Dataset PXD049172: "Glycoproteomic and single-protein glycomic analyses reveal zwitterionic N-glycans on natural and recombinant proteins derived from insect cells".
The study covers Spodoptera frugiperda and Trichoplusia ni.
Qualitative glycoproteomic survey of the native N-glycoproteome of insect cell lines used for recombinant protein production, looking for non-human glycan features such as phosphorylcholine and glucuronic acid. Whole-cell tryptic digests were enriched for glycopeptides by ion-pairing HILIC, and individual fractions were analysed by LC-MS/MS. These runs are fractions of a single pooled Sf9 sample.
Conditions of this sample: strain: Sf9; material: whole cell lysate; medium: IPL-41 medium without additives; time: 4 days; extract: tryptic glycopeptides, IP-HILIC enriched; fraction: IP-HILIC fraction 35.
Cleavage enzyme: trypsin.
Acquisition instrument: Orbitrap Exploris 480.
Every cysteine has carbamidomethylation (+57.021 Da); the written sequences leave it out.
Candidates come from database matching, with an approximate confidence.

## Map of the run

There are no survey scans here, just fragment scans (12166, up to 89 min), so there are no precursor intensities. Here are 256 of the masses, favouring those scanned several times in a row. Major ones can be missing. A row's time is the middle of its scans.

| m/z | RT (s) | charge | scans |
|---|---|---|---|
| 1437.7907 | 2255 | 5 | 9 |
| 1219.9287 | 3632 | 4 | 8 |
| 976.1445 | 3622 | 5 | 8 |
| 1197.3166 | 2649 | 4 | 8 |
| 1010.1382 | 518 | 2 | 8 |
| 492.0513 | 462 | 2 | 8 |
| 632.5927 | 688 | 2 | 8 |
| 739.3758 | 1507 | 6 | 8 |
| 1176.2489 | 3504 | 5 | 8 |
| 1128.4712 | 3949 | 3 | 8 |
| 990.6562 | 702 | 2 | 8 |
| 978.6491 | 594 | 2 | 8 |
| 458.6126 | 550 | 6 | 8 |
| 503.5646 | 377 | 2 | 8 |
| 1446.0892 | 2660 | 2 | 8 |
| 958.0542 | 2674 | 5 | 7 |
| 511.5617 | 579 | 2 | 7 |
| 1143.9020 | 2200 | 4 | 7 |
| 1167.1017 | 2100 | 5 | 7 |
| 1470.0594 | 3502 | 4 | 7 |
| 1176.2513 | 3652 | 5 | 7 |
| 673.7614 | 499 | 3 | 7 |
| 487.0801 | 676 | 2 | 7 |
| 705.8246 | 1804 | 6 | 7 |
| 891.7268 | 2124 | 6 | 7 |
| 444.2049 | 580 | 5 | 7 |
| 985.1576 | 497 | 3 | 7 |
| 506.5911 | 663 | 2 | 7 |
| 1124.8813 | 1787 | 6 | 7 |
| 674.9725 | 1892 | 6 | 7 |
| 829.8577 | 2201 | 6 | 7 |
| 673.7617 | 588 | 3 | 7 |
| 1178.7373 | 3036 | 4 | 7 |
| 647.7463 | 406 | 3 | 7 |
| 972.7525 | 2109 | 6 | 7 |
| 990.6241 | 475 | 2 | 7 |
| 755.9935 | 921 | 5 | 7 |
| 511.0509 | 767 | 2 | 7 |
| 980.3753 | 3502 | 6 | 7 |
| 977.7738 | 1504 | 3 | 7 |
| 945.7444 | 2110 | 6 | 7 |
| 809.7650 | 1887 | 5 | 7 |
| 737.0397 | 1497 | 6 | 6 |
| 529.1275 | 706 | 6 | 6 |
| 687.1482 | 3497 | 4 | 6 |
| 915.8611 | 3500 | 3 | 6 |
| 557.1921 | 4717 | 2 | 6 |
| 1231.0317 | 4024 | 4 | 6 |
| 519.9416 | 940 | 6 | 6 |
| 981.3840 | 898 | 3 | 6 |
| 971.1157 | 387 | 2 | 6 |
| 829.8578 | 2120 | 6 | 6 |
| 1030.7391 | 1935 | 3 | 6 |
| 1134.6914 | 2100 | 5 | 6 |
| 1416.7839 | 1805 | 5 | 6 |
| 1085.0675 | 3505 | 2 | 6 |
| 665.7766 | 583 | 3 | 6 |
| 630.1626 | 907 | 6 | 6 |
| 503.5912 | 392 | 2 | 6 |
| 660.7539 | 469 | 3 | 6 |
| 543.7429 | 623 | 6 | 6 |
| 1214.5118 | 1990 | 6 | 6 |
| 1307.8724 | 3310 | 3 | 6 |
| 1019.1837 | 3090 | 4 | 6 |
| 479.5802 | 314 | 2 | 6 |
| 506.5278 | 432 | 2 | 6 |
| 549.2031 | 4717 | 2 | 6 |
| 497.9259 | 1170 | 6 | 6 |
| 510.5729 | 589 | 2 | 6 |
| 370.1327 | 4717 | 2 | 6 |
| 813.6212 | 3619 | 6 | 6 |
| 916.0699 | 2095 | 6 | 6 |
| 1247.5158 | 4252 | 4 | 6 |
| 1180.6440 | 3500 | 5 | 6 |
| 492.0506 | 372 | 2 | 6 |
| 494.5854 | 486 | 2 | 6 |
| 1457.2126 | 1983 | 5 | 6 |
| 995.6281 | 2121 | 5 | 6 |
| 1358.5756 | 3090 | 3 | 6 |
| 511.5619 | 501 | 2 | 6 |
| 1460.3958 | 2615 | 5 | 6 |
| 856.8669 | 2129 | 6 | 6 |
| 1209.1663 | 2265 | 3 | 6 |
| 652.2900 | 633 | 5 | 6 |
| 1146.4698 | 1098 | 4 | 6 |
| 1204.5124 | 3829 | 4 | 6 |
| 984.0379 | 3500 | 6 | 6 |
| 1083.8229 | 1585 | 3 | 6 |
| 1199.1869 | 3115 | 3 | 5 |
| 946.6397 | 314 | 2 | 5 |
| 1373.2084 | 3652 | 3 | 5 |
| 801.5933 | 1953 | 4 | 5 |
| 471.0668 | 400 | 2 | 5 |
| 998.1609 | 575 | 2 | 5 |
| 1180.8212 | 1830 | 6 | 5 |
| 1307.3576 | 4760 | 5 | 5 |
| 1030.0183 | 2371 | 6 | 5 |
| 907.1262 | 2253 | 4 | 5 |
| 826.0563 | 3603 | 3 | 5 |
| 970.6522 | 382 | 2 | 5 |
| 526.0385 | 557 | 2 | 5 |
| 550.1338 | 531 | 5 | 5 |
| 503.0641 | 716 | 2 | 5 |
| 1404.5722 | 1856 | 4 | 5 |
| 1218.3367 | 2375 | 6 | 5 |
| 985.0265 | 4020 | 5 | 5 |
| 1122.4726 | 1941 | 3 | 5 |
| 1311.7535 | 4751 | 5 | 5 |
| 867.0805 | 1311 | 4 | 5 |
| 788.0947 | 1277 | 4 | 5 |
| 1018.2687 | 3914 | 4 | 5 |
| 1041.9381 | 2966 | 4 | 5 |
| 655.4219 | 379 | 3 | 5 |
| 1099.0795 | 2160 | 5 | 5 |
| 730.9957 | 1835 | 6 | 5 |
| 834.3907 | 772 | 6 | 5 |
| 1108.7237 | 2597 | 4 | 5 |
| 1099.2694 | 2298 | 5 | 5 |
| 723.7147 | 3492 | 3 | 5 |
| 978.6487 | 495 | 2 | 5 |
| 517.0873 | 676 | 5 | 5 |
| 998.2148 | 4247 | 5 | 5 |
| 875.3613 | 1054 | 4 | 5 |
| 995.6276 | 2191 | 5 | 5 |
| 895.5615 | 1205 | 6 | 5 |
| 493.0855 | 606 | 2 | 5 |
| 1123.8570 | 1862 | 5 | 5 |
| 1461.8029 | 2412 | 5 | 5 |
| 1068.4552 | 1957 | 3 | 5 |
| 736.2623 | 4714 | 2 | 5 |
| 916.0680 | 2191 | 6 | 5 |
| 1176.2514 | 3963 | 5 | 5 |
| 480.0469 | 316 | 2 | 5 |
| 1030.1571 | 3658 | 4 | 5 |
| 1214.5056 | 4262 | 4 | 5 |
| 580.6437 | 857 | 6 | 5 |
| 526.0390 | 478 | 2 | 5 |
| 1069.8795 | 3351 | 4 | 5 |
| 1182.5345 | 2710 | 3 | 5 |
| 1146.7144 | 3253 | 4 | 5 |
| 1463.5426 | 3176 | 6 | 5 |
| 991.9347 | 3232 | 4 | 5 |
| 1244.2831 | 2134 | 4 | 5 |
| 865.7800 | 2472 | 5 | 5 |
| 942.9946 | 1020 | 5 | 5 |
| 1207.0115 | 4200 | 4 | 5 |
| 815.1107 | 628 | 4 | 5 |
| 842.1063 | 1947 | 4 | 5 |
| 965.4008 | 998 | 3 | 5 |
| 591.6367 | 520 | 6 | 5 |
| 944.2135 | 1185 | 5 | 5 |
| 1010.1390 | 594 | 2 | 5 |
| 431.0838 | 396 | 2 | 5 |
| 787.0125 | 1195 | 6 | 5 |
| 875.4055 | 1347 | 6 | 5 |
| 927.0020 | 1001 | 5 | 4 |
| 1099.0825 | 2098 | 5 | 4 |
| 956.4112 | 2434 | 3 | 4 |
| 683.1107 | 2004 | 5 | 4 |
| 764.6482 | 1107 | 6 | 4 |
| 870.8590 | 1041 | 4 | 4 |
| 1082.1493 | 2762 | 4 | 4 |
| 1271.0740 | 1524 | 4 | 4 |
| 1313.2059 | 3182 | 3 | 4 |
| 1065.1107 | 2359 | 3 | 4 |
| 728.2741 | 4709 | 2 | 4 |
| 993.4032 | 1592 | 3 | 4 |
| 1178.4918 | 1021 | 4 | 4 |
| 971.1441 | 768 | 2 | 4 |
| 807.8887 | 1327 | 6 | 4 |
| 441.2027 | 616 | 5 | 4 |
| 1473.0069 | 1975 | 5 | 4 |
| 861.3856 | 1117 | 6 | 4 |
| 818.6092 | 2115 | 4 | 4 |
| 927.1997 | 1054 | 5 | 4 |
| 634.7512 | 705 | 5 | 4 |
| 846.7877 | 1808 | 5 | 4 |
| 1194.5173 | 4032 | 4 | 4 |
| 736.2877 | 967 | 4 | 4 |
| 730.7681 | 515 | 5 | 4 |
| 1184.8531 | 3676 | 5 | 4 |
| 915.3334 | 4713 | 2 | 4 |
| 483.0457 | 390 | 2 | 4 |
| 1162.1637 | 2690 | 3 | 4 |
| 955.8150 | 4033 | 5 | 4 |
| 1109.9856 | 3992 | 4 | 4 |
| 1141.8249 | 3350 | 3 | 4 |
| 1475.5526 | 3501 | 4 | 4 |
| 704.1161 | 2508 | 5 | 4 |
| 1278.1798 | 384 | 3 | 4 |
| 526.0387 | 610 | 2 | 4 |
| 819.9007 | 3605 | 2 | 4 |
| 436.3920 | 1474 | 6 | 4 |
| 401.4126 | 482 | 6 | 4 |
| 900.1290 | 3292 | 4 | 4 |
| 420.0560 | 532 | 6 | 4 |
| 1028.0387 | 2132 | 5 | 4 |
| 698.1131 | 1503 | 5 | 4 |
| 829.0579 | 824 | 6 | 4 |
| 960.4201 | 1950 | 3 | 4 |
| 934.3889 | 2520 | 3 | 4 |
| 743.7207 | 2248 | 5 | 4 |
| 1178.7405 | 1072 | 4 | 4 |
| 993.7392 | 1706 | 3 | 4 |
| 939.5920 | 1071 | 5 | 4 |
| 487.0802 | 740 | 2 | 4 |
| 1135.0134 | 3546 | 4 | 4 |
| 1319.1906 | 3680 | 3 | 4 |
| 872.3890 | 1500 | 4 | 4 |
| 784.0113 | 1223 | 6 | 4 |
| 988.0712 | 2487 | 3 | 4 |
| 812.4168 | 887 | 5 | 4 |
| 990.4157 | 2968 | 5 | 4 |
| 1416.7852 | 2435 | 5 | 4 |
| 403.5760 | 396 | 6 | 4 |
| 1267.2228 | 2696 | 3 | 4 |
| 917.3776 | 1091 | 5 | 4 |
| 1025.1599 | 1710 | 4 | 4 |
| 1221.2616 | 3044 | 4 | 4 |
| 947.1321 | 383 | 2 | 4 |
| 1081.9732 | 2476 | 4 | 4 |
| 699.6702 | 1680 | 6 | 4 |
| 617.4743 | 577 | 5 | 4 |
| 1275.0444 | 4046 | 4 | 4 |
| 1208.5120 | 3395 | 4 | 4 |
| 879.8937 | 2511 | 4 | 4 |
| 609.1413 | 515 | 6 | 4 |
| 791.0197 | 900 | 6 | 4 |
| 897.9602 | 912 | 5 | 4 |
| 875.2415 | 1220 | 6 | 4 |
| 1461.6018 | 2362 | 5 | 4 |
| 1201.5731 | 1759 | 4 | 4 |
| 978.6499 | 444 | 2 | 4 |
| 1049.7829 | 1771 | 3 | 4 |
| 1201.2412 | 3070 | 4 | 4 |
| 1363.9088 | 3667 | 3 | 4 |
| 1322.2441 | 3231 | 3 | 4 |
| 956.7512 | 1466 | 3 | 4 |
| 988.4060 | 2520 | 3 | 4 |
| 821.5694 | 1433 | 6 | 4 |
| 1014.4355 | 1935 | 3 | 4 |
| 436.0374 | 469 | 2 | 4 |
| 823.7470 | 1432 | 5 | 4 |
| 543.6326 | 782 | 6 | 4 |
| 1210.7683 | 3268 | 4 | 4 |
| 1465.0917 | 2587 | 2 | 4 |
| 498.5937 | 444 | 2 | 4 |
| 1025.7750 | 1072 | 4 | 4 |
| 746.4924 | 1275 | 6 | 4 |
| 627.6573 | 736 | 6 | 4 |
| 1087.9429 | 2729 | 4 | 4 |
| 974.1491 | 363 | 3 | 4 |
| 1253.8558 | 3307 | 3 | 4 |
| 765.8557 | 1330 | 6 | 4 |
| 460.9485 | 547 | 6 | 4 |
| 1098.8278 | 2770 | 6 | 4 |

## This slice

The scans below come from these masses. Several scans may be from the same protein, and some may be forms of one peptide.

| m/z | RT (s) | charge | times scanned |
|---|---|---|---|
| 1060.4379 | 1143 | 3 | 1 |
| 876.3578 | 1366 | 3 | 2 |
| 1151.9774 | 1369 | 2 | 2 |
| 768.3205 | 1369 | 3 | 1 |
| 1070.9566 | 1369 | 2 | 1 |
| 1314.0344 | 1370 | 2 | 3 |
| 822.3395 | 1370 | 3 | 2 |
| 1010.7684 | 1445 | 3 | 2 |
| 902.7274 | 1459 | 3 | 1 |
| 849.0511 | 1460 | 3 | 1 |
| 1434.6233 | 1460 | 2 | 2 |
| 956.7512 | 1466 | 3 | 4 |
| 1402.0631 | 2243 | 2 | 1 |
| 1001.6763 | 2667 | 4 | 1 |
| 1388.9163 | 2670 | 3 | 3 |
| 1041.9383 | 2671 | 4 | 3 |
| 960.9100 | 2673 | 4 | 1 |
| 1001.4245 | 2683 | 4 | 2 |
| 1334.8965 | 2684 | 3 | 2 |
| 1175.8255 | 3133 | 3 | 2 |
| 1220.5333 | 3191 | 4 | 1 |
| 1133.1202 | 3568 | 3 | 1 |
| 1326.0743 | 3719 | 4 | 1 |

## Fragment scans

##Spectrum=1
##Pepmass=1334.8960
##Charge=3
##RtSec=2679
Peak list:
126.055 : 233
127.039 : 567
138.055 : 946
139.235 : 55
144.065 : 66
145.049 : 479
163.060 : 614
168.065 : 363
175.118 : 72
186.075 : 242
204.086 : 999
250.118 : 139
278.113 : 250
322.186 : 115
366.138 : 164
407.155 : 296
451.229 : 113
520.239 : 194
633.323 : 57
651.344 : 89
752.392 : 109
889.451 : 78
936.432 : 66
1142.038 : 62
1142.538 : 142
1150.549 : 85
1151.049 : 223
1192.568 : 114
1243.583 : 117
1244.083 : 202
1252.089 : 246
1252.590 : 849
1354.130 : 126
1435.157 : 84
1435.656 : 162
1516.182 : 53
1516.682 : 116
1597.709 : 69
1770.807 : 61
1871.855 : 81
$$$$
Identified fragments:
  175.118 y1 +R
  322.186 y2 +F
  451.229 y3 +E
  651.344 y5 +TV
  752.392 y6 +T
  889.451 y7 +H
  278.113 b2 +NY
  407.155 b3 +E
  520.239 b4 +L
  633.323 b5 +I
  250.118 a2
  138.055 oxonium HexNAc fragment
  144.065 oxonium HexNAc fragment
  168.065 oxonium HexNAc-2H2O
  186.075 oxonium HexNAc-H2O
  204.086 oxonium HexNAc
  366.138 oxonium HexHexNAc
  1150.549 Y0²⁺
  1252.089 Y1²⁺
  1151.049 Y0²⁺+i
What it could be:
1. NYELITGYQN[Glycan:HexNAc2Hex8]NTHTTVEFR, very likely, 90%
Source protein: MOXD1 homolog 1 (LOC118271857, A0A9R0DLZ4)

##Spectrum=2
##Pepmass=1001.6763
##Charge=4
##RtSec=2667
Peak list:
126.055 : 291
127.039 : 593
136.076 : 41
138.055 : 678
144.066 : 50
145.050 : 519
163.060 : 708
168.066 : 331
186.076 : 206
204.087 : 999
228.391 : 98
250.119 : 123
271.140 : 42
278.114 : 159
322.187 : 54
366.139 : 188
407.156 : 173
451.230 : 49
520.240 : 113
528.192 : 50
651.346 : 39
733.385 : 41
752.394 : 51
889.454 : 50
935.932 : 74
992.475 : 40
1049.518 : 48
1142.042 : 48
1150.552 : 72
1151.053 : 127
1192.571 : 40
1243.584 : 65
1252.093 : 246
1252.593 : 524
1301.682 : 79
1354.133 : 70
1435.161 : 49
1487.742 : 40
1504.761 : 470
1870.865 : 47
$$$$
Identified fragments:
  322.187 y2 +FR
  451.230 y3 +E
  651.346 y5 +TV
  752.394 y6 +T
  889.454 y7 +H
  278.114 b2 +NY
  407.156 b3 +E
  520.240 b4 +L
  250.119 a2
  138.055 oxonium HexNAc fragment
  144.066 oxonium HexNAc fragment
  168.066 oxonium HexNAc-2H2O
  186.076 oxonium HexNAc-H2O
  204.087 oxonium HexNAc
  366.139 oxonium HexHexNAc
  528.192 oxonium Hex2HexNAc
  1150.552 Y0²⁺
  1252.093 Y1²⁺
  136.076 imm Y
  1151.053 Y0²⁺+i
  1252.593 Y1²⁺+i
What it could be:
1. NYELITGYQN[Glycan:HexNAc2Hex8]NTHTTVEFR at M+1, very likely, 90%
Source protein: MOXD1 homolog 1 (LOC118271857, A0A9R0DLZ4)

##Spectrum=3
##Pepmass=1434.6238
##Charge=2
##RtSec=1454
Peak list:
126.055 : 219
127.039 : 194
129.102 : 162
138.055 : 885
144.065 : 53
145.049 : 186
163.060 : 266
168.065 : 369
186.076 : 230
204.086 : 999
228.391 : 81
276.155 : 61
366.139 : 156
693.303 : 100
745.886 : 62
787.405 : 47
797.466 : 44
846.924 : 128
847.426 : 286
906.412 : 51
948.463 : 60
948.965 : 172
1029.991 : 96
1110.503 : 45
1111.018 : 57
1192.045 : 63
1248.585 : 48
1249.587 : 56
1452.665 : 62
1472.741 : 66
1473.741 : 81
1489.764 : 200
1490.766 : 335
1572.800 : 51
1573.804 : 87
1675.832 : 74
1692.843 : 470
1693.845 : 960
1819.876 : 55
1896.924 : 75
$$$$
Identified fragments:
  276.155 y2 +EK
  693.303 y6
  906.412 y8 +NV
  1248.585 y11 +GWV
  797.466 b7
  129.102 y1-H2O
  138.055 oxonium HexNAc fragment
  144.065 oxonium HexNAc fragment
  168.065 oxonium HexNAc-2H2O
  186.076 oxonium HexNAc-H2O
  204.086 oxonium HexNAc
  366.139 oxonium HexHexNAc
  846.924 Y1²⁺
  948.463 Y2²⁺
  1489.764 Y0
  1692.843 Y1
  1249.587 y11+i
  1490.766 Y0+i
What it could be:
1. IKGWVN[Glycan:HexNAc2Hex6]VTSNDEK, very likely, 90%
Source protein: SFRICE_002000 (SFRICE_002000, A0A2H1W2A2)

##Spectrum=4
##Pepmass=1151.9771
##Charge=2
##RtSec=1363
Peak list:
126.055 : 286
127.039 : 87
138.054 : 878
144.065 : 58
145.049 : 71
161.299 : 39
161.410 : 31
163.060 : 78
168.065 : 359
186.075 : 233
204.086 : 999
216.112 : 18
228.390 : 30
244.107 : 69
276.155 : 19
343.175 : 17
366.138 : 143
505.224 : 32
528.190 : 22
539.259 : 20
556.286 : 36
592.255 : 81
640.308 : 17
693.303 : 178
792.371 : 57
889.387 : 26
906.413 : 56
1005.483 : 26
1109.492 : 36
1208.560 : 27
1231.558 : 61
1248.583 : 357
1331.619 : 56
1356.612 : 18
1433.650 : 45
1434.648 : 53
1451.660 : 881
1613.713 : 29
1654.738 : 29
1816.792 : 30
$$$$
Identified fragments:
  276.155 y2 +EK
  505.224 y4 +ND
  592.255 y5 +S
  693.303 y6 +T
  792.371 y7 +V
  906.413 y8 +N
  1005.483 y9 +V
  244.107 b2 +GW
  343.175 b3 +V
  556.286 b5 +NV
  889.387 y8-NH3
  539.259 b5-NH3
  640.308 b6-NH3
  216.112 a2
  138.054 oxonium HexNAc fragment
  144.065 oxonium HexNAc fragment
  168.065 oxonium HexNAc-2H2O
  186.075 oxonium HexNAc-H2O
  204.086 oxonium HexNAc
  366.138 oxonium HexHexNAc
  528.190 oxonium Hex2HexNAc
  1248.583 Y0
  1451.660 Y1
  1654.738 Y2
  1816.792 Y3
What it could be:
1. GWVN[Glycan:HexNAc2Hex4]VTSNDEK, very likely, 90%
Source protein: SFRICE_002000 (SFRICE_002000, A0A2H1W2A2)

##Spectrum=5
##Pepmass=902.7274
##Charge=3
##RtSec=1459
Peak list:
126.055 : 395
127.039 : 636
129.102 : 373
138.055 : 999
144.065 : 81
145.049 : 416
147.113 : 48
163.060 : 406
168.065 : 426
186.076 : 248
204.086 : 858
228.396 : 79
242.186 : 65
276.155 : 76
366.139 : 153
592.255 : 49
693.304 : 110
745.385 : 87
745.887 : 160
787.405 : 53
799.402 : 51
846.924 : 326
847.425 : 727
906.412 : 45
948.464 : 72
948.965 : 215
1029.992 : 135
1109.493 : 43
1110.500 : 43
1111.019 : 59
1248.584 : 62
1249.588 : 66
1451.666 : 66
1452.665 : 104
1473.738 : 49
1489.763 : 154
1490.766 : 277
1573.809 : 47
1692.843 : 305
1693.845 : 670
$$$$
Identified fragments:
  147.113 y1 +K
  276.155 y2 +E
  592.255 y5 +SND
  693.304 y6 +T
  906.412 y8 +NV
  1248.584 y11 +GWV
  242.186 b2 +IK
  129.102 y1-H2O
  138.055 oxonium HexNAc fragment
  144.065 oxonium HexNAc fragment
  168.065 oxonium HexNAc-2H2O
  186.076 oxonium HexNAc-H2O
  204.086 oxonium HexNAc
  366.139 oxonium HexHexNAc
  745.385 Y0²⁺
  846.924 Y1²⁺
  948.464 Y2²⁺
  1489.763 Y0
  1692.843 Y1
  1249.588 y11+i
  1490.766 Y0+i
What it could be:
1. IKGWVNVTSNDEK with an N-glycan of about 1216 Da, composition not settled, very likely, 90%
Source protein: SFRICE_002000 (SFRICE_002000, A0A2H1W2A2)

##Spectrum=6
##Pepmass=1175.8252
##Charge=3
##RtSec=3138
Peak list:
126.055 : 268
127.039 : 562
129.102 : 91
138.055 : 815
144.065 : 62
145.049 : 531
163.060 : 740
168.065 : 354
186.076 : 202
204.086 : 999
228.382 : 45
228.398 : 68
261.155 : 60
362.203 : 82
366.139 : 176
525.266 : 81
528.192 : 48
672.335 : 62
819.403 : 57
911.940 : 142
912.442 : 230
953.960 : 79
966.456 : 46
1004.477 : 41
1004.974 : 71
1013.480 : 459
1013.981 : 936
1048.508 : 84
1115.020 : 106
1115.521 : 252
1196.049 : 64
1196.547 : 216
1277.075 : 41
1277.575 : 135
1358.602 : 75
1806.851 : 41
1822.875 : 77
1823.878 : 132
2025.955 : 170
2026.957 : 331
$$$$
Identified fragments:
  261.155 y2 +NK
  362.203 y3 +T
  525.266 y4 +Y
  672.335 y5 +F
  819.403 y6 +F
  1048.508 y8 +TQ
  1004.477 b9
  129.102 y1-H2O
  138.055 oxonium HexNAc fragment
  144.065 oxonium HexNAc fragment
  168.065 oxonium HexNAc-2H2O
  186.076 oxonium HexNAc-H2O
  204.086 oxonium HexNAc
  366.139 oxonium HexHexNAc
  528.192 oxonium Hex2HexNAc
  911.940 Y0²⁺
  1013.480 Y1²⁺
  1115.020 Y2²⁺
  1196.049 Y3²⁺
  1277.075 Y4²⁺
  1822.875 Y0
  2025.955 Y1
  912.442 Y0²⁺+i
  1013.981 Y1²⁺+i
  1115.521 Y2²⁺+i
  1823.878 Y0+i
  2026.957 Y1+i
What it could be:
1. KDNFGN[Glycan:HexNAc2Hex8]VTQFFYTNK, very likely, 90%
Source protein: Teneurin-a isoform X1 (LOC118263928, A0A9R0E9L7)

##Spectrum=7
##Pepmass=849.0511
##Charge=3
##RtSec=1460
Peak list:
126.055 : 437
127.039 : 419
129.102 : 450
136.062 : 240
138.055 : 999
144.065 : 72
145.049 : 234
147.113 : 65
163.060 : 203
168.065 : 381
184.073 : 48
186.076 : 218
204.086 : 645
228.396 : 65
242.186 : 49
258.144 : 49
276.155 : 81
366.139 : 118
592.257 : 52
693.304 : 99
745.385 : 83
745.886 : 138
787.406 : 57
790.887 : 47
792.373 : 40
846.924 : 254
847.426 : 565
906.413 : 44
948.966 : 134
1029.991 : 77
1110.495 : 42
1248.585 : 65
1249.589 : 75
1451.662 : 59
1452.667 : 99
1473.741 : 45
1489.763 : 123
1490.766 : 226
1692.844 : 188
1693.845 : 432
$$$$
Identified fragments:
  147.113 y1 +K
  276.155 y2 +E
  592.257 y5 +SND
  693.304 y6 +T
  792.373 y7 +V
  906.413 y8 +N
  1248.585 y11 +GWV
  242.186 b2 +IK
  129.102 y1-H2O
  258.144 y2-H2O
  138.055 oxonium HexNAc fragment
  144.065 oxonium HexNAc fragment
  168.065 oxonium HexNAc-2H2O
  186.076 oxonium HexNAc-H2O
  204.086 oxonium HexNAc
  366.139 oxonium HexHexNAc
  745.385 Y0²⁺
  846.924 Y1²⁺
  1489.763 Y0
  1692.844 Y1
  745.886 Y0²⁺+i
  847.426 Y1²⁺+i
  1249.589 y11+i
  1490.766 Y0+i
  1693.845 Y1+i
What it could be:
1. IKGWVN[Glycan:HexNAc2Hex4]VTSNDEK at M+1, very likely, 90%
Source protein: SFRICE_002000 (SFRICE_002000, A0A2H1W2A2)

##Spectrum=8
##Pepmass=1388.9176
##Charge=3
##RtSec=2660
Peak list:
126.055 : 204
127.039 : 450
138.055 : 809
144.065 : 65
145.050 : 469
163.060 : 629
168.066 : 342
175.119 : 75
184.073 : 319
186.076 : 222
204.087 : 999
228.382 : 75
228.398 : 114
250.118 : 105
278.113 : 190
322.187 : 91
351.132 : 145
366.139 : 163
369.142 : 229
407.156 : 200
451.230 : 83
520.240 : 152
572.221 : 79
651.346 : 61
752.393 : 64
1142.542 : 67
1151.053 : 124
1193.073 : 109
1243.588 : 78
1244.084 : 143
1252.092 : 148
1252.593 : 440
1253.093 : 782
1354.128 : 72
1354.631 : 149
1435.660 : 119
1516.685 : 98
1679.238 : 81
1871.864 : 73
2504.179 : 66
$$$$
Identified fragments: nothing assigned
What it could be: no reliable match

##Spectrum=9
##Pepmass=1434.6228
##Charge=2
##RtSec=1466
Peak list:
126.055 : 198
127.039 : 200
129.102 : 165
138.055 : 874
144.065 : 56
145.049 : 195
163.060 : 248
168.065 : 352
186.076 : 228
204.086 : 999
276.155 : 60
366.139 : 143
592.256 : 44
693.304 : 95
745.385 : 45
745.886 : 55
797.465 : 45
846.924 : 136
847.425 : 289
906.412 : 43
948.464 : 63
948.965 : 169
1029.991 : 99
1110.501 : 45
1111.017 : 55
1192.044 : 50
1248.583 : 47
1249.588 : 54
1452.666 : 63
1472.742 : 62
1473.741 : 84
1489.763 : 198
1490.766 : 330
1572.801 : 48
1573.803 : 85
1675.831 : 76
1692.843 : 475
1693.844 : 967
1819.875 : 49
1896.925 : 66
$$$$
Identified fragments:
  276.155 y2 +EK
  592.256 y5 +SND
  693.304 y6 +T
  906.412 y8 +NV
  1248.583 y11 +GWV
  797.465 b7
  129.102 y1-H2O
  138.055 oxonium HexNAc fragment
  144.065 oxonium HexNAc fragment
  168.065 oxonium HexNAc-2H2O
  186.076 oxonium HexNAc-H2O
  204.086 oxonium HexNAc
  366.139 oxonium HexHexNAc
  745.385 Y0²⁺
  846.924 Y1²⁺
  948.464 Y2²⁺
  1489.763 Y0
  1692.843 Y1
  745.886 Y0²⁺+i
  1249.588 y11+i
  1490.766 Y0+i
What it could be:
1. IKGWVN[Glycan:HexNAc2Hex6]VTSNDEK, very likely, 90%
Source protein: SFRICE_002000 (SFRICE_002000, A0A2H1W2A2)

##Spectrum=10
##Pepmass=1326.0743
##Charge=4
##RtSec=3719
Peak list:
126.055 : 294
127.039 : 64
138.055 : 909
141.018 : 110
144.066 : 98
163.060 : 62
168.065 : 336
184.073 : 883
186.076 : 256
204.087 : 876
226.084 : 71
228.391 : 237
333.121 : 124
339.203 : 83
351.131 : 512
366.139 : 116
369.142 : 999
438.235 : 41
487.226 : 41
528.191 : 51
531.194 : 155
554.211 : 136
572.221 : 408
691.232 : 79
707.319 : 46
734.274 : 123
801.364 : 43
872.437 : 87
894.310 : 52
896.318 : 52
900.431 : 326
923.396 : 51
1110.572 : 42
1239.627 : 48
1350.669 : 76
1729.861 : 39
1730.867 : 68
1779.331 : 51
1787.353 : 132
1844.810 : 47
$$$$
Identified fragments: nothing assigned
What it could be: no confident match

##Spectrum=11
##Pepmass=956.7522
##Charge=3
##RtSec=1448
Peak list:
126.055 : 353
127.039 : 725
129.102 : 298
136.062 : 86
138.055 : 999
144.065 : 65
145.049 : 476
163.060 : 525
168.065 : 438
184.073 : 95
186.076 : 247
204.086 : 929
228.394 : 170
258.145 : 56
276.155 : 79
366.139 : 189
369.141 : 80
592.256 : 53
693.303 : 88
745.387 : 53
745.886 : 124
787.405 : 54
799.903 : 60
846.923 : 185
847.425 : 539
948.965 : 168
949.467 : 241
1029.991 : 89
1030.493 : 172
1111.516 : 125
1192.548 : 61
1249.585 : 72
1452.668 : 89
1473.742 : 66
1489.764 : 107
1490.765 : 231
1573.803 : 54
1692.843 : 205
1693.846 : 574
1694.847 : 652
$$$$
Identified fragments:
  276.155 y2 +EK
  592.256 y5 +SND
  693.303 y6 +T
  129.102 y1-H2O
  258.145 y2-H2O
  138.055 oxonium HexNAc fragment
  144.065 oxonium HexNAc fragment
  168.065 oxonium HexNAc-2H2O
  186.076 oxonium HexNAc-H2O
  204.086 oxonium HexNAc
  366.139 oxonium HexHexNAc
  745.387 Y0²⁺
  846.923 Y1²⁺
  1489.764 Y0
  1692.843 Y1
What it could be:
1. IKGWVN[Glycan:HexNAc2Hex6]VTSNDEK, very likely, 90%
Source protein: SFRICE_002000 (SFRICE_002000, A0A2H1W2A2)

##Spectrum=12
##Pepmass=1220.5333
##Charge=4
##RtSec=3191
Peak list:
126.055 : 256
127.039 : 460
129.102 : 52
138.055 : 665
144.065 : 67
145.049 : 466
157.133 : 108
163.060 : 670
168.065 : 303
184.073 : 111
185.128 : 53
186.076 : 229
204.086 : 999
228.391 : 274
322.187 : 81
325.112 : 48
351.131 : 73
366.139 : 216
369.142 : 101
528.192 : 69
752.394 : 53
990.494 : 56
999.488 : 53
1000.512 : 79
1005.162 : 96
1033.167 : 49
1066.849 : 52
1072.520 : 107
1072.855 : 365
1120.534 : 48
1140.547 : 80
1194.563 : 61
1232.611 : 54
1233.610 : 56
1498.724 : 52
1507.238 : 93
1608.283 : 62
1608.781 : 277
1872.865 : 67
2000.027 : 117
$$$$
Identified fragments: nothing assigned
What it could be: unknown

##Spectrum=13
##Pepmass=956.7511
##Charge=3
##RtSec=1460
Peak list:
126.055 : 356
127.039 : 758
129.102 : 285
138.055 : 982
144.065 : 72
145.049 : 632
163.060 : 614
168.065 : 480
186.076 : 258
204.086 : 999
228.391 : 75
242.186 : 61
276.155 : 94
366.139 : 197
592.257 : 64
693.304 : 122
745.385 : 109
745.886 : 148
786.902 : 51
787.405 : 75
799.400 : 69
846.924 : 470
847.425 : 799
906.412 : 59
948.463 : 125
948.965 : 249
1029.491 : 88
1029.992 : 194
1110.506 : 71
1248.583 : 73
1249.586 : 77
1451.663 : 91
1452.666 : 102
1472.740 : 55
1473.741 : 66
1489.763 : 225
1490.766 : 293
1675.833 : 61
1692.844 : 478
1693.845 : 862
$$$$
Identified fragments:
  276.155 y2 +EK
  592.257 y5 +SND
  693.304 y6 +T
  906.412 y8 +NV
  1248.583 y11 +GWV
  242.186 b2 +IK
  129.102 y1-H2O
  138.055 oxonium HexNAc fragment
  144.065 oxonium HexNAc fragment
  168.065 oxonium HexNAc-2H2O
  186.076 oxonium HexNAc-H2O
  204.086 oxonium HexNAc
  366.139 oxonium HexHexNAc
  745.385 Y0²⁺
  846.924 Y1²⁺
  948.463 Y2²⁺
  1029.491 Y3²⁺
  1110.506 Y4²⁺
  1489.763 Y0
  1692.844 Y1
  745.886 Y0²⁺+i
  847.425 Y1²⁺+i
  948.965 Y2²⁺+i
  1029.992 Y3²⁺+i
  1249.586 y11+i
  1490.766 Y0+i
  1693.845 Y1+i
What it could be:
1. IKGWVN[Glycan:HexNAc2Hex6]VTSNDEK, very likely, 90%
Source protein: SFRICE_002000 (SFRICE_002000, A0A2H1W2A2)

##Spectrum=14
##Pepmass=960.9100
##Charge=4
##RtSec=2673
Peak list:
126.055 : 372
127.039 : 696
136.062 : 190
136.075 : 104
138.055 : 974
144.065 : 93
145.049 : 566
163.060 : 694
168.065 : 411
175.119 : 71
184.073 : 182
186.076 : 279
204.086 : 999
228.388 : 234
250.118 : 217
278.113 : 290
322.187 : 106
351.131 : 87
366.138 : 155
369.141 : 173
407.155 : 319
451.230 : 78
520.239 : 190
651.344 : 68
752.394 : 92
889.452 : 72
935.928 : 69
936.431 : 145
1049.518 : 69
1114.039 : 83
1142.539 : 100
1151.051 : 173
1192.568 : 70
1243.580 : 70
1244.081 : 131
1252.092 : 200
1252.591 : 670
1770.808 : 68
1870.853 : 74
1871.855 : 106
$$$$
Identified fragments: nothing assigned
What it could be: no peptide assigned

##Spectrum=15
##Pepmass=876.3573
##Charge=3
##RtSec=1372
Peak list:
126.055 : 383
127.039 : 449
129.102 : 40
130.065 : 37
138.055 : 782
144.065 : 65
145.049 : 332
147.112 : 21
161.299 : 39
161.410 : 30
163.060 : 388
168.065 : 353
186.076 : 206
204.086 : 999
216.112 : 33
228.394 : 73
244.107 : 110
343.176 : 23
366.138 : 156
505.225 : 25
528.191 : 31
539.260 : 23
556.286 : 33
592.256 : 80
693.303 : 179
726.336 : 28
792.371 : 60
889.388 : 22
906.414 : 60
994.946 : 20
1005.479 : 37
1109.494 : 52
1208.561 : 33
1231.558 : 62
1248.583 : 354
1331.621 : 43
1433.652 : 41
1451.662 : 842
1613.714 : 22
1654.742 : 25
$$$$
Identified fragments:
  147.112 y1 +K
  505.225 y4 +NDE
  592.256 y5 +S
  693.303 y6 +T
  792.371 y7 +V
  906.414 y8 +N
  1005.479 y9 +V
  244.107 b2 +GW
  343.176 b3 +V
  556.286 b5 +NV
  129.102 y1-H2O
  889.388 y8-NH3
  539.260 b5-NH3
  216.112 a2
  138.055 oxonium HexNAc fragment
  144.065 oxonium HexNAc fragment
  168.065 oxonium HexNAc-2H2O
  186.076 oxonium HexNAc-H2O
  204.086 oxonium HexNAc
  366.138 oxonium HexHexNAc
  528.191 oxonium Hex2HexNAc
  726.336 Y1²⁺
  1248.583 Y0
  1451.662 Y1
  1654.742 Y2
What it could be:
1. GWVN[Glycan:HexNAc2Hex6]VTSNDEK, very likely, 90%
Source protein: SFRICE_002000 (SFRICE_002000, A0A2H1W2A2)

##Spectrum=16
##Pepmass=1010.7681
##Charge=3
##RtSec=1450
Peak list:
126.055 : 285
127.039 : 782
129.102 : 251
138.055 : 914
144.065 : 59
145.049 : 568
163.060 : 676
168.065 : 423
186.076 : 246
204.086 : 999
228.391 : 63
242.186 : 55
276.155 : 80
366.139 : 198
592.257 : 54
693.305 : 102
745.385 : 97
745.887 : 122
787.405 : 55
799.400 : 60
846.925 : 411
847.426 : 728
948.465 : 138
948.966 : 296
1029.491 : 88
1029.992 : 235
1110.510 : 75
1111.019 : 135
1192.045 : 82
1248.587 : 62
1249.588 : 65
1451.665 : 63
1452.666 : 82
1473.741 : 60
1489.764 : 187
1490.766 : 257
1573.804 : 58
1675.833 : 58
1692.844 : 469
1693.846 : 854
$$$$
Identified fragments:
  276.155 y2 +EK
  592.257 y5 +SND
  693.305 y6 +T
  1248.587 y11
  242.186 b2 +IK
  129.102 y1-H2O
  138.055 oxonium HexNAc fragment
  144.065 oxonium HexNAc fragment
  168.065 oxonium HexNAc-2H2O
  186.076 oxonium HexNAc-H2O
  204.086 oxonium HexNAc
  366.139 oxonium HexHexNAc
  745.385 Y0²⁺
  846.925 Y1²⁺
  948.465 Y2²⁺
  1029.491 Y3²⁺
  1110.510 Y4²⁺
  1489.764 Y0
  1692.844 Y1
  745.887 Y0²⁺+i
  847.426 Y1²⁺+i
  948.966 Y2²⁺+i
  1111.019 Y4²⁺+i
  1249.588 y11+i
  1490.766 Y0+i
  1693.846 Y1+i
What it could be:
1. IKGWVN[Glycan:HexNAc2Hex7]VTSNDEK, very likely, 90%
Source protein: SFRICE_002000 (SFRICE_002000, A0A2H1W2A2)

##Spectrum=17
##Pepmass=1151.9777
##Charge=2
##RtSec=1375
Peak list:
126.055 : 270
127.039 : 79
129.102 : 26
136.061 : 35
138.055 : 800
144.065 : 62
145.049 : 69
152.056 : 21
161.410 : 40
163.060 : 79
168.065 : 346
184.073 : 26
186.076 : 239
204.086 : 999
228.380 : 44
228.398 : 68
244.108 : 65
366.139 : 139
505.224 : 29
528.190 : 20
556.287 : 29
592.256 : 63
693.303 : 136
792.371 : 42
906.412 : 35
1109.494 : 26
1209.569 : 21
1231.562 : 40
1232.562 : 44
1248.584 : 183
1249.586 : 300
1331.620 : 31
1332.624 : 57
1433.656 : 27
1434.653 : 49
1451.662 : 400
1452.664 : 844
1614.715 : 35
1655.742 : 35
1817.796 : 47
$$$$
Identified fragments:
  505.224 y4
  592.256 y5 +S
  693.303 y6 +T
  792.371 y7 +V
  906.412 y8 +N
  244.108 b2 +GW
  556.287 b5 +VNV
  129.102 y1-H2O
  138.055 oxonium HexNAc fragment
  144.065 oxonium HexNAc fragment
  168.065 oxonium HexNAc-2H2O
  186.076 oxonium HexNAc-H2O
  204.086 oxonium HexNAc
  366.139 oxonium HexHexNAc
  528.190 oxonium Hex2HexNAc
  1248.584 Y0
  1451.662 Y1
What it could be:
1. GWVN[Glycan:HexNAc2Hex4]VTSNDEK, very likely, 90%
Source protein: SFRICE_002000 (SFRICE_002000, A0A2H1W2A2)

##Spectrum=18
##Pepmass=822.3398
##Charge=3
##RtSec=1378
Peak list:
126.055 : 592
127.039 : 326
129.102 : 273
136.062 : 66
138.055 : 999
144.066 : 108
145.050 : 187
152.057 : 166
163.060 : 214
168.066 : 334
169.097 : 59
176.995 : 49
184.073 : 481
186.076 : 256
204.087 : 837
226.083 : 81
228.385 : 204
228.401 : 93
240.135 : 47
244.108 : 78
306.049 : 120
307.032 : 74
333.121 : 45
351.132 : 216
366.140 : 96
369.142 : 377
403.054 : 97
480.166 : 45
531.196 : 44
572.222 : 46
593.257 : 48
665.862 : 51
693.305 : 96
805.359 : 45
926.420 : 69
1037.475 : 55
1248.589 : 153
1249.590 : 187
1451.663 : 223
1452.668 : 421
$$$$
Identified fragments:
  693.305 y6
  244.108 b2 +GW
  129.102 y1-H2O
  138.055 oxonium HexNAc fragment
  144.066 oxonium HexNAc fragment
  168.066 oxonium HexNAc-2H2O
  186.076 oxonium HexNAc-H2O
  204.087 oxonium HexNAc
  366.140 oxonium HexHexNAc
  1248.589 Y0
  1451.663 Y1
  1249.590 Y0+i
What it could be:
1. GWVN[Glycan:HexNAc2Hex5]VTSNDEK, very likely, 90%
Source protein: SFRICE_002000 (SFRICE_002000, A0A2H1W2A2)

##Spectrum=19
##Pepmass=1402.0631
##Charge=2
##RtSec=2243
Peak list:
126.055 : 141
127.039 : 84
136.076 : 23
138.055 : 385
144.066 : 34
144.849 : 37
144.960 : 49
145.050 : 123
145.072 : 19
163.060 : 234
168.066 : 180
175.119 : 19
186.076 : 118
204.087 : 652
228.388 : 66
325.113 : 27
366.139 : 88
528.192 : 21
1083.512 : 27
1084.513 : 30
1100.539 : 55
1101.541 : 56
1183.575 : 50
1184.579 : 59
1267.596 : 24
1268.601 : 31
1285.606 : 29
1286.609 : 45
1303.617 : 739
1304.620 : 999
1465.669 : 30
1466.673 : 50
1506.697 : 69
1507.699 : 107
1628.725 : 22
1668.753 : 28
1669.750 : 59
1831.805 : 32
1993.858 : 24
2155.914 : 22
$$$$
Identified fragments: nothing assigned
What it could be: no peptide assigned

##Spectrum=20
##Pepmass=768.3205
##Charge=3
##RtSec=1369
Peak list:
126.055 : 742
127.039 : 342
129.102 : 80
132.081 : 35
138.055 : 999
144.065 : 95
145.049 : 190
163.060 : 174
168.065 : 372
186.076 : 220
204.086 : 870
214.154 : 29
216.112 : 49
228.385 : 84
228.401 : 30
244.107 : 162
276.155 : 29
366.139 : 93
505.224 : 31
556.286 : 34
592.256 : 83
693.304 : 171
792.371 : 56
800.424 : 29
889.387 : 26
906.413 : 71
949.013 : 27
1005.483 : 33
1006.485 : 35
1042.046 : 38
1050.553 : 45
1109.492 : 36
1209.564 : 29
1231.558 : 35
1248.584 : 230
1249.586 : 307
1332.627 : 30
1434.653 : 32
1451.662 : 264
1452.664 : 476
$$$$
Identified fragments:
  276.155 y2 +EK
  505.224 y4 +ND
  592.256 y5 +S
  693.304 y6 +T
  792.371 y7 +V
  906.413 y8 +N
  1005.483 y9 +V
  244.107 b2 +GW
  556.286 b5 +VNV
  129.102 y1-H2O
  889.387 y8-NH3
  216.112 a2
  138.055 oxonium HexNAc fragment
  144.065 oxonium HexNAc fragment
  168.065 oxonium HexNAc-2H2O
  186.076 oxonium HexNAc-H2O
  204.086 oxonium HexNAc
  366.139 oxonium HexHexNAc
  1248.584 Y0
  1451.662 Y1
  1006.485 y9+i
  1249.586 Y0+i
What it could be:
1. GWVN[Glycan:HexNAc2Hex4]VTSNDEK, very likely, 90%
Source protein: SFRICE_002000 (SFRICE_002000, A0A2H1W2A2)

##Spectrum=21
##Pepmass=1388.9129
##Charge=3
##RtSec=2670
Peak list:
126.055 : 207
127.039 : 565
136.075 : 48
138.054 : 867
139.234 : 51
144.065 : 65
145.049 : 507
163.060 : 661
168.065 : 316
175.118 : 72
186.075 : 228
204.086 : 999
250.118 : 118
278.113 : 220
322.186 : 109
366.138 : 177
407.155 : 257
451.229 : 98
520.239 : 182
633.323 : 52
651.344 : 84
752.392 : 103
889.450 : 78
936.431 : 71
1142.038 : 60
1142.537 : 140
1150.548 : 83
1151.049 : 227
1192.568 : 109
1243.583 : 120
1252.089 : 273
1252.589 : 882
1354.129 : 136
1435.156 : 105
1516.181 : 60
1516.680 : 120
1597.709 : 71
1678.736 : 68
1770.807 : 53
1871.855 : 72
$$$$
Identified fragments:
  175.118 y1 +R
  322.186 y2 +F
  451.229 y3 +E
  651.344 y5 +TV
  752.392 y6 +T
  889.450 y7 +H
  278.113 b2 +NY
  407.155 b3 +E
  520.239 b4 +L
  633.323 b5 +I
  250.118 a2
  138.054 oxonium HexNAc fragment
  144.065 oxonium HexNAc fragment
  168.065 oxonium HexNAc-2H2O
  186.075 oxonium HexNAc-H2O
  204.086 oxonium HexNAc
  366.138 oxonium HexHexNAc
  1150.548 Y0²⁺
  1252.089 Y1²⁺
  136.075 imm Y
What it could be:
1. NYELITGYQN[Glycan:HexNAc2Hex9]NTHTTVEFR, very likely, 90%
Source protein: MOXD1 homolog 1 (LOC118271857, A0A9R0DLZ4)

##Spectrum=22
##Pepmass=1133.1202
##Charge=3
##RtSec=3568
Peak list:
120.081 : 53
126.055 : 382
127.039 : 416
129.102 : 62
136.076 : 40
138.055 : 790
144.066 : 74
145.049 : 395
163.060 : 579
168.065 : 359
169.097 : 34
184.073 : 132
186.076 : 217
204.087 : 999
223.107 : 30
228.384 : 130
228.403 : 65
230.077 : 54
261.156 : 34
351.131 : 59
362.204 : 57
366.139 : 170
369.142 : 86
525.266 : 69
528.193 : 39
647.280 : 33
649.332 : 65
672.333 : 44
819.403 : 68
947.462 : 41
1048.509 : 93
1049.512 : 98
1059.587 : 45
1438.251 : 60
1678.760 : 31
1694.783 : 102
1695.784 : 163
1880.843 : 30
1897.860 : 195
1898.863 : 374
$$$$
Identified fragments:
  261.156 y2 +NK
  362.204 y3 +T
  525.266 y4 +Y
  672.333 y5 +F
  819.403 y6 +F
  947.462 y7 +Q
  1048.509 y8 +T
  230.077 b2 +DN
  647.280 b6
  129.102 y1-H2O
  138.055 oxonium HexNAc fragment
  144.066 oxonium HexNAc fragment
  168.065 oxonium HexNAc-2H2O
  186.076 oxonium HexNAc-H2O
  204.087 oxonium HexNAc
  366.139 oxonium HexHexNAc
  528.193 oxonium Hex2HexNAc
  1694.783 Y0
  1897.860 Y1
  120.081 imm F
  136.076 imm Y
  1049.512 y8+i
  1695.784 Y0+i
  1898.863 Y1+i
What it could be:
1. DNFGN[Glycan:HexNAc2Hex8]VTQFFYTNK, very likely, 90%
Source protein: Teneurin-a isoform X1 (LOC118263928, A0A9R0E9L7)

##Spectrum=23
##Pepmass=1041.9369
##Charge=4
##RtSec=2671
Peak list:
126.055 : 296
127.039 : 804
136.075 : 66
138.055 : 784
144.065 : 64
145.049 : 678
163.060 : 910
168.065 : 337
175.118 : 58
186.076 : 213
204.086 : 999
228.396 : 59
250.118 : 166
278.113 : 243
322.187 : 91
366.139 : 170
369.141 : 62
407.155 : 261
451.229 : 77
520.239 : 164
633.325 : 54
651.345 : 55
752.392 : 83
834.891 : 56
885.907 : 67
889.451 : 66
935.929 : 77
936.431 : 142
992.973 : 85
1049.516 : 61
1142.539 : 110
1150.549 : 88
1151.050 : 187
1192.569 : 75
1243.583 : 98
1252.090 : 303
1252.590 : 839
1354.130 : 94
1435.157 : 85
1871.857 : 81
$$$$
Identified fragments:
  175.118 y1 +R
  322.187 y2 +F
  451.229 y3 +E
  651.345 y5 +TV
  752.392 y6 +T
  889.451 y7 +H
  278.113 b2 +NY
  407.155 b3 +E
  520.239 b4 +L
  633.325 b5 +I
  250.118 a2
  138.055 oxonium HexNAc fragment
  144.065 oxonium HexNAc fragment
  168.065 oxonium HexNAc-2H2O
  186.076 oxonium HexNAc-H2O
  204.086 oxonium HexNAc
  366.139 oxonium HexHexNAc
  1150.549 Y0²⁺
  1252.090 Y1²⁺
  136.075 imm Y
  1151.050 Y0²⁺+i
  1252.590 Y1²⁺+i
What it could be:
1. NYELITGYQN[Glycan:HexNAc2Hex9]NTHTTVEFR, very likely, 90%
Source protein: MOXD1 homolog 1 (LOC118271857, A0A9R0DLZ4)

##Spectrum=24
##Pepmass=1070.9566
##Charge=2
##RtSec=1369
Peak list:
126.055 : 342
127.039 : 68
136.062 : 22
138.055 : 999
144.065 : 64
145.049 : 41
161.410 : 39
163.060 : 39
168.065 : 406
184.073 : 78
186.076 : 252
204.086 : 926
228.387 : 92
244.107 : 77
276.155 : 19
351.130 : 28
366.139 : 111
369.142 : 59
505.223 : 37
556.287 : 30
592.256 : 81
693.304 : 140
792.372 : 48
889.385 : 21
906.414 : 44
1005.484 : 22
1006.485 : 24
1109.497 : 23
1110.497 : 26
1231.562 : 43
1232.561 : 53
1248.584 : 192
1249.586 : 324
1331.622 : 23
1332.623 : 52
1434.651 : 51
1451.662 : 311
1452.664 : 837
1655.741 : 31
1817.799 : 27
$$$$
Identified fragments:
  276.155 y2 +EK
  505.223 y4 +ND
  592.256 y5 +S
  693.304 y6 +T
  792.372 y7 +V
  906.414 y8 +N
  1005.484 y9 +V
  244.107 b2 +GW
  556.287 b5 +VNV
  889.385 y8-NH3
  138.055 oxonium HexNAc fragment
  144.065 oxonium HexNAc fragment
  168.065 oxonium HexNAc-2H2O
  186.076 oxonium HexNAc-H2O
  204.086 oxonium HexNAc
  366.139 oxonium HexHexNAc
  1248.584 Y0
  1451.662 Y1
  1006.485 y9+i
What it could be:
1. GWVN[Glycan:HexNAc2Hex3]VTSNDEK, very likely, 90%
Source protein: SFRICE_002000 (SFRICE_002000, A0A2H1W2A2)

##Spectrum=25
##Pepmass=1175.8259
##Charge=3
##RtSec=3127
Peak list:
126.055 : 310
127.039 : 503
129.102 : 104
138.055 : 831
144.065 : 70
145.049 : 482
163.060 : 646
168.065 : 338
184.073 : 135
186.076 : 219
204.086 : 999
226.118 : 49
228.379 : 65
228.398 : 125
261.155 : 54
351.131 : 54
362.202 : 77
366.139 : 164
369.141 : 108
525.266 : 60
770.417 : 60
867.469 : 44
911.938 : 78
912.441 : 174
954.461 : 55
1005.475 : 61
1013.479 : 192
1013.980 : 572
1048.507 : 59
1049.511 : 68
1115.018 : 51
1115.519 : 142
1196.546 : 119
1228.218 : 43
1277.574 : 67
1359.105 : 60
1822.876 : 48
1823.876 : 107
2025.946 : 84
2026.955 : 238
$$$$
Identified fragments:
  261.155 y2 +NK
  362.202 y3 +T
  525.266 y4 +Y
  1048.507 y8
  129.102 y1-H2O
  226.118 b2-H2O
  138.055 oxonium HexNAc fragment
  144.065 oxonium HexNAc fragment
  168.065 oxonium HexNAc-2H2O
  186.076 oxonium HexNAc-H2O
  204.086 oxonium HexNAc
  366.139 oxonium HexHexNAc
  911.938 Y0²⁺
  1013.479 Y1²⁺
  1115.018 Y2²⁺
  1822.876 Y0
  2025.946 Y1
  1049.511 y8+i
What it could be:
1. KDNFGN[Glycan:HexNAc2Hex8]VTQFFYTNK, very likely, 90%
Source protein: Teneurin-a isoform X1 (LOC118263928, A0A9R0E9L7)

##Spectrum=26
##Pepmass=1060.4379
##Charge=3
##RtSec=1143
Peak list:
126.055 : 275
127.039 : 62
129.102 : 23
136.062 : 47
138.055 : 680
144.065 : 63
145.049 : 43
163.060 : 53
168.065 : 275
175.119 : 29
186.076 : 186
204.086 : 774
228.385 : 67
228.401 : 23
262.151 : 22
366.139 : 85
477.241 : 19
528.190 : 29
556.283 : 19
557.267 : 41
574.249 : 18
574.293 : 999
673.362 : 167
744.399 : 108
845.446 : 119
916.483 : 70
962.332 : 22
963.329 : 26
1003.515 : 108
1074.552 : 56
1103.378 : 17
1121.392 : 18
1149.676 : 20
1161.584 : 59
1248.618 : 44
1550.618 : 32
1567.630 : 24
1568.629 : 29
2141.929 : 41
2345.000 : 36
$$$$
Identified fragments: nothing assigned
What it could be: no reliable match

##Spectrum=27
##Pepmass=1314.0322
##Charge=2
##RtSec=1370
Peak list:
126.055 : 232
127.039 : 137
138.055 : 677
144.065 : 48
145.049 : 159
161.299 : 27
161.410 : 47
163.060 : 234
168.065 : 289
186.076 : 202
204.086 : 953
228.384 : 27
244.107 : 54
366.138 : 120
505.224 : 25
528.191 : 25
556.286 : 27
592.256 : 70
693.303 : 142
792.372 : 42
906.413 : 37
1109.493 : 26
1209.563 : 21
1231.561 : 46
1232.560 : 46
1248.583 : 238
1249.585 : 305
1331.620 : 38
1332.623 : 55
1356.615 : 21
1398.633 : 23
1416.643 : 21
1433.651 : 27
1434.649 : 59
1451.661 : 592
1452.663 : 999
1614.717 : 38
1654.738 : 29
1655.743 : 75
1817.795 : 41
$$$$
Identified fragments:
  505.224 y4
  592.256 y5 +S
  693.303 y6 +T
  792.372 y7 +V
  906.413 y8 +N
  244.107 b2 +GW
  556.286 b5 +VNV
  138.055 oxonium HexNAc fragment
  144.065 oxonium HexNAc fragment
  168.065 oxonium HexNAc-2H2O
  186.076 oxonium HexNAc-H2O
  204.086 oxonium HexNAc
  366.138 oxonium HexHexNAc
  528.191 oxonium Hex2HexNAc
  1248.583 Y0
  1451.661 Y1
  1654.738 Y2
  1249.585 Y0+i
  1452.663 Y1+i
What it could be:
1. GWVN[Glycan:HexNAc2Hex6]VTSNDEK, very likely, 90%
Source protein: SFRICE_002000 (SFRICE_002000, A0A2H1W2A2)

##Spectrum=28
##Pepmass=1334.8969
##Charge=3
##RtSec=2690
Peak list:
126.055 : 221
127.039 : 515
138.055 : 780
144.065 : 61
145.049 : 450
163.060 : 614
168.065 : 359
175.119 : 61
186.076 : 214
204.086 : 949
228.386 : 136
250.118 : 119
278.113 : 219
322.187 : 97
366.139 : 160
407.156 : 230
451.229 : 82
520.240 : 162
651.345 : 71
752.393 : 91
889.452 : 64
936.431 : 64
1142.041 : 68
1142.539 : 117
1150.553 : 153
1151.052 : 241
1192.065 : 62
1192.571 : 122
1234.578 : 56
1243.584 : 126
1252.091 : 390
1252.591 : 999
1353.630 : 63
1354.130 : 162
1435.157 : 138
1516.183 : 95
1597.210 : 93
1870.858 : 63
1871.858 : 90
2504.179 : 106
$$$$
Identified fragments:
  175.119 y1 +R
  322.187 y2 +F
  451.229 y3 +E
  651.345 y5 +TV
  752.393 y6 +T
  889.452 y7 +H
  278.113 b2 +NY
  407.156 b3 +E
  520.240 b4 +L
  250.118 a2
  138.055 oxonium HexNAc fragment
  144.065 oxonium HexNAc fragment
  168.065 oxonium HexNAc-2H2O
  186.076 oxonium HexNAc-H2O
  204.086 oxonium HexNAc
  366.139 oxonium HexHexNAc
  1150.553 Y0²⁺
  1252.091 Y1²⁺
  1353.630 Y2²⁺
  1151.052 Y0²⁺+i
  1252.591 Y1²⁺+i
  1354.130 Y2²⁺+i
What it could be:
1. NYELITGYQN[Glycan:HexNAc2Hex8]NTHTTVEFR, very likely, 90%
Source protein: MOXD1 homolog 1 (LOC118271857, A0A9R0DLZ4)

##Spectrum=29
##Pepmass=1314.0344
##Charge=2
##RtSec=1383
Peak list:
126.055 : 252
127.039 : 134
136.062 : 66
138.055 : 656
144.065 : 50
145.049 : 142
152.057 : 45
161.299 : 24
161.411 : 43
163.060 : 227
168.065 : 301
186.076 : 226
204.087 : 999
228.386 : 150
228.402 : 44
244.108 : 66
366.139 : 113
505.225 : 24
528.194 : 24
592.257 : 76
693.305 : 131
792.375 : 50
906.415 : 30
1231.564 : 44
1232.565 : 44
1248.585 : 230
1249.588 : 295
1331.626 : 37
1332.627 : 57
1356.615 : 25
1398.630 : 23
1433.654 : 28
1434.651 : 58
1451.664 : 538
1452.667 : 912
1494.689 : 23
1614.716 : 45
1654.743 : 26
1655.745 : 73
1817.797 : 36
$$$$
Identified fragments:
  505.225 y4
  592.257 y5 +S
  693.305 y6 +T
  792.375 y7 +V
  906.415 y8 +N
  244.108 b2 +GW
  138.055 oxonium HexNAc fragment
  144.065 oxonium HexNAc fragment
  168.065 oxonium HexNAc-2H2O
  186.076 oxonium HexNAc-H2O
  204.087 oxonium HexNAc
  366.139 oxonium HexHexNAc
  528.194 oxonium Hex2HexNAc
  1248.585 Y0
  1451.664 Y1
  1654.743 Y2
  1249.588 Y0+i
  1452.667 Y1+i
What it could be:
1. GWVN[Glycan:HexNAc2Hex6]VTSNDEK, very likely, 90%
Source protein: SFRICE_002000 (SFRICE_002000, A0A2H1W2A2)

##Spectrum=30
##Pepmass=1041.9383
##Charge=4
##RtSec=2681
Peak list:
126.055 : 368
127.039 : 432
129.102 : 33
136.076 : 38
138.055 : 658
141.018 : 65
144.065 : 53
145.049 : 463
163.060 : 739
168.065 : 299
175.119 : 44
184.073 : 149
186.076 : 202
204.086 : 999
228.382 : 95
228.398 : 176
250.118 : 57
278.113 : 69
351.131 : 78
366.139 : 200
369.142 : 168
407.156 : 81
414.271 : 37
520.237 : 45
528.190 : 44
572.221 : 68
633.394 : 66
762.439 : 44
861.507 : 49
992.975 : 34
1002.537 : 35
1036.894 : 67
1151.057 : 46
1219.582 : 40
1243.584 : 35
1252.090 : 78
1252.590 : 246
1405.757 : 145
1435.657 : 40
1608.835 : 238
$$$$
Identified fragments: nothing assigned
What it could be: unknown

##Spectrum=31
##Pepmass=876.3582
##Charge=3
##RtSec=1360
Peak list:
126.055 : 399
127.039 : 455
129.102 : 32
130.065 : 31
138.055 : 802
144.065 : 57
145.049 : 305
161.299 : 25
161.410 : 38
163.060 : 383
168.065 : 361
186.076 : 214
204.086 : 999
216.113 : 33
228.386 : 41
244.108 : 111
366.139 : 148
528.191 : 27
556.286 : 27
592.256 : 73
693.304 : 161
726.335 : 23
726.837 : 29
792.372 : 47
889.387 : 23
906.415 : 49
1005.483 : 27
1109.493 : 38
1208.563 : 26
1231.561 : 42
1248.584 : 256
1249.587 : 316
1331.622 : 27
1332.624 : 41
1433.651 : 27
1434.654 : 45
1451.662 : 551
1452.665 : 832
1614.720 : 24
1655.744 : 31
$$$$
Identified fragments:
  592.256 y5
  693.304 y6 +T
  792.372 y7 +V
  906.415 y8 +N
  1005.483 y9 +V
  244.108 b2 +GW
  556.286 b5 +VNV
  129.102 y1-H2O
  889.387 y8-NH3
  216.113 a2
  138.055 oxonium HexNAc fragment
  144.065 oxonium HexNAc fragment
  168.065 oxonium HexNAc-2H2O
  186.076 oxonium HexNAc-H2O
  204.086 oxonium HexNAc
  366.139 oxonium HexHexNAc
  528.191 oxonium Hex2HexNAc
  726.335 Y1²⁺
  1248.584 Y0
  1451.662 Y1
  726.837 Y1²⁺+i
  1249.587 Y0+i
  1452.665 Y1+i
What it could be:
1. GWVN[Glycan:HexNAc2Hex6]VTSNDEK, very likely, 90%
Source protein: SFRICE_002000 (SFRICE_002000, A0A2H1W2A2)

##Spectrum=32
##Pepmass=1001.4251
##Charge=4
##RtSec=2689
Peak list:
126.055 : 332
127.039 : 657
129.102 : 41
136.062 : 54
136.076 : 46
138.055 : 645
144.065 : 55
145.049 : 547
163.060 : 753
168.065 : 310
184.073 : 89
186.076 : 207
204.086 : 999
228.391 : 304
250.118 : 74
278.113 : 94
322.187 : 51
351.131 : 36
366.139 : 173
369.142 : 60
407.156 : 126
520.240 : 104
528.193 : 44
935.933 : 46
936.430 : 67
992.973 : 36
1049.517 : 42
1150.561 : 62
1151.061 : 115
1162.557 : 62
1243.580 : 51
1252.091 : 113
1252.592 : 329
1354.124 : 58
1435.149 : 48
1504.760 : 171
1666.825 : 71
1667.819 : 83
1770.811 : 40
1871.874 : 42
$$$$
Identified fragments:
  322.187 y2 +FR
  278.113 b2 +NY
  407.156 b3 +E
  520.240 b4 +L
  936.430 b8-H2O
  250.118 a2
  138.055 oxonium HexNAc fragment
  144.065 oxonium HexNAc fragment
  168.065 oxonium HexNAc-2H2O
  186.076 oxonium HexNAc-H2O
  204.086 oxonium HexNAc
  366.139 oxonium HexHexNAc
  528.193 oxonium Hex2HexNAc
  1150.561 Y0²⁺
  1252.091 Y1²⁺
  136.076 imm Y
  1151.061 Y0²⁺+i
  1252.592 Y1²⁺+i
What it could be:
1. NYELITGYQN[Glycan:HexNAc2Hex8]NTHTTVEFR, very likely, 90%
Source protein: MOXD1 homolog 1 (LOC118271857, A0A9R0DLZ4)

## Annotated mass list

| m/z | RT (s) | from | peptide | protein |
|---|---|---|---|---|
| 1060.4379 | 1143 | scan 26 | unknown | - |
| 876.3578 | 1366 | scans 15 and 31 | GWVN[Glycan:HexNAc2Hex6]VTSNDEK | SFRICE_002000 (A0A2H1W2A2) |
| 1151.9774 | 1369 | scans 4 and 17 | GWVN[Glycan:HexNAc2Hex4]VTSNDEK | SFRICE_002000 (A0A2H1W2A2) |
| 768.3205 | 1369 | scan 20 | GWVN[Glycan:HexNAc2Hex4]VTSNDEK | SFRICE_002000 (A0A2H1W2A2) |
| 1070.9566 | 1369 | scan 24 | GWVN[Glycan:HexNAc2Hex3]VTSNDEK | SFRICE_002000 (A0A2H1W2A2) |
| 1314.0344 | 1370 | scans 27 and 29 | GWVN[Glycan:HexNAc2Hex6]VTSNDEK | SFRICE_002000 (A0A2H1W2A2) |
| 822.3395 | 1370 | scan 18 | GWVN[Glycan:HexNAc2Hex5]VTSNDEK | SFRICE_002000 (A0A2H1W2A2) |
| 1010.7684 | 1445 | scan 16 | IKGWVN[Glycan:HexNAc2Hex7]VTSNDEK | SFRICE_002000 (A0A2H1W2A2) |
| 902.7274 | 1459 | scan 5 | IKGWVNVTSNDEK, glycosylated (about 1216 Da of glycan, composition uncertain) | SFRICE_002000 (A0A2H1W2A2) |
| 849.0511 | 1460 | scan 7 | IKGWVN[Glycan:HexNAc2Hex4]VTSNDEK at M+1 | SFRICE_002000 (A0A2H1W2A2) |
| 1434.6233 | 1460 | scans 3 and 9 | IKGWVN[Glycan:HexNAc2Hex6]VTSNDEK | SFRICE_002000 (A0A2H1W2A2) |
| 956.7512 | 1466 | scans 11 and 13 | IKGWVN[Glycan:HexNAc2Hex6]VTSNDEK | SFRICE_002000 (A0A2H1W2A2) |
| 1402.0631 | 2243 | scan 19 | unknown | - |
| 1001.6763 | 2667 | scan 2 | NYELITGYQN[Glycan:HexNAc2Hex8]NTHTTVEFR at M+1 | MOXD1 homolog 1 (A0A9R0DLZ4) |
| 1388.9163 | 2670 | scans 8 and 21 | NYELITGYQN[Glycan:HexNAc2Hex9]NTHTTVEFR | MOXD1 homolog 1 (A0A9R0DLZ4) |
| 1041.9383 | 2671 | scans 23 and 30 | NYELITGYQN[Glycan:HexNAc2Hex9]NTHTTVEFR | MOXD1 homolog 1 (A0A9R0DLZ4) |
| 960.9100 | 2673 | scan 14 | unknown | - |
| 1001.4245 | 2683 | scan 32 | NYELITGYQN[Glycan:HexNAc2Hex8]NTHTTVEFR | MOXD1 homolog 1 (A0A9R0DLZ4) |
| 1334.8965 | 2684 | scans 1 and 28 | NYELITGYQN[Glycan:HexNAc2Hex8]NTHTTVEFR | MOXD1 homolog 1 (A0A9R0DLZ4) |
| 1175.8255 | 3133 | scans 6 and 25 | KDNFGN[Glycan:HexNAc2Hex8]VTQFFYTNK | Teneurin-a isoform X1 (A0A9R0E9L7) |
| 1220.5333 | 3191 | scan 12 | unknown | - |
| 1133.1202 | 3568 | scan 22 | DNFGN[Glycan:HexNAc2Hex8]VTQFFYTNK | Teneurin-a isoform X1 (A0A9R0E9L7) |
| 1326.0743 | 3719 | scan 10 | unknown | - |

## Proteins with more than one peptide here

- Scans 3, 4, 5, 7, 9, 11, 13, 15, 16, 17, 18, 20, 24, 27, 29 and 31: 2 peptides of SFRICE_002000 (SFRICE_002000, A0A2H1W2A2). These scans cover residues 470-482 of its 579 residues.
- Scans 6, 22 and 25: 2 peptides of Teneurin-a isoform X1 (LOC118263928, A0A9R0E9L7). These scans cover residues 2401-2415 of its 2895 residues.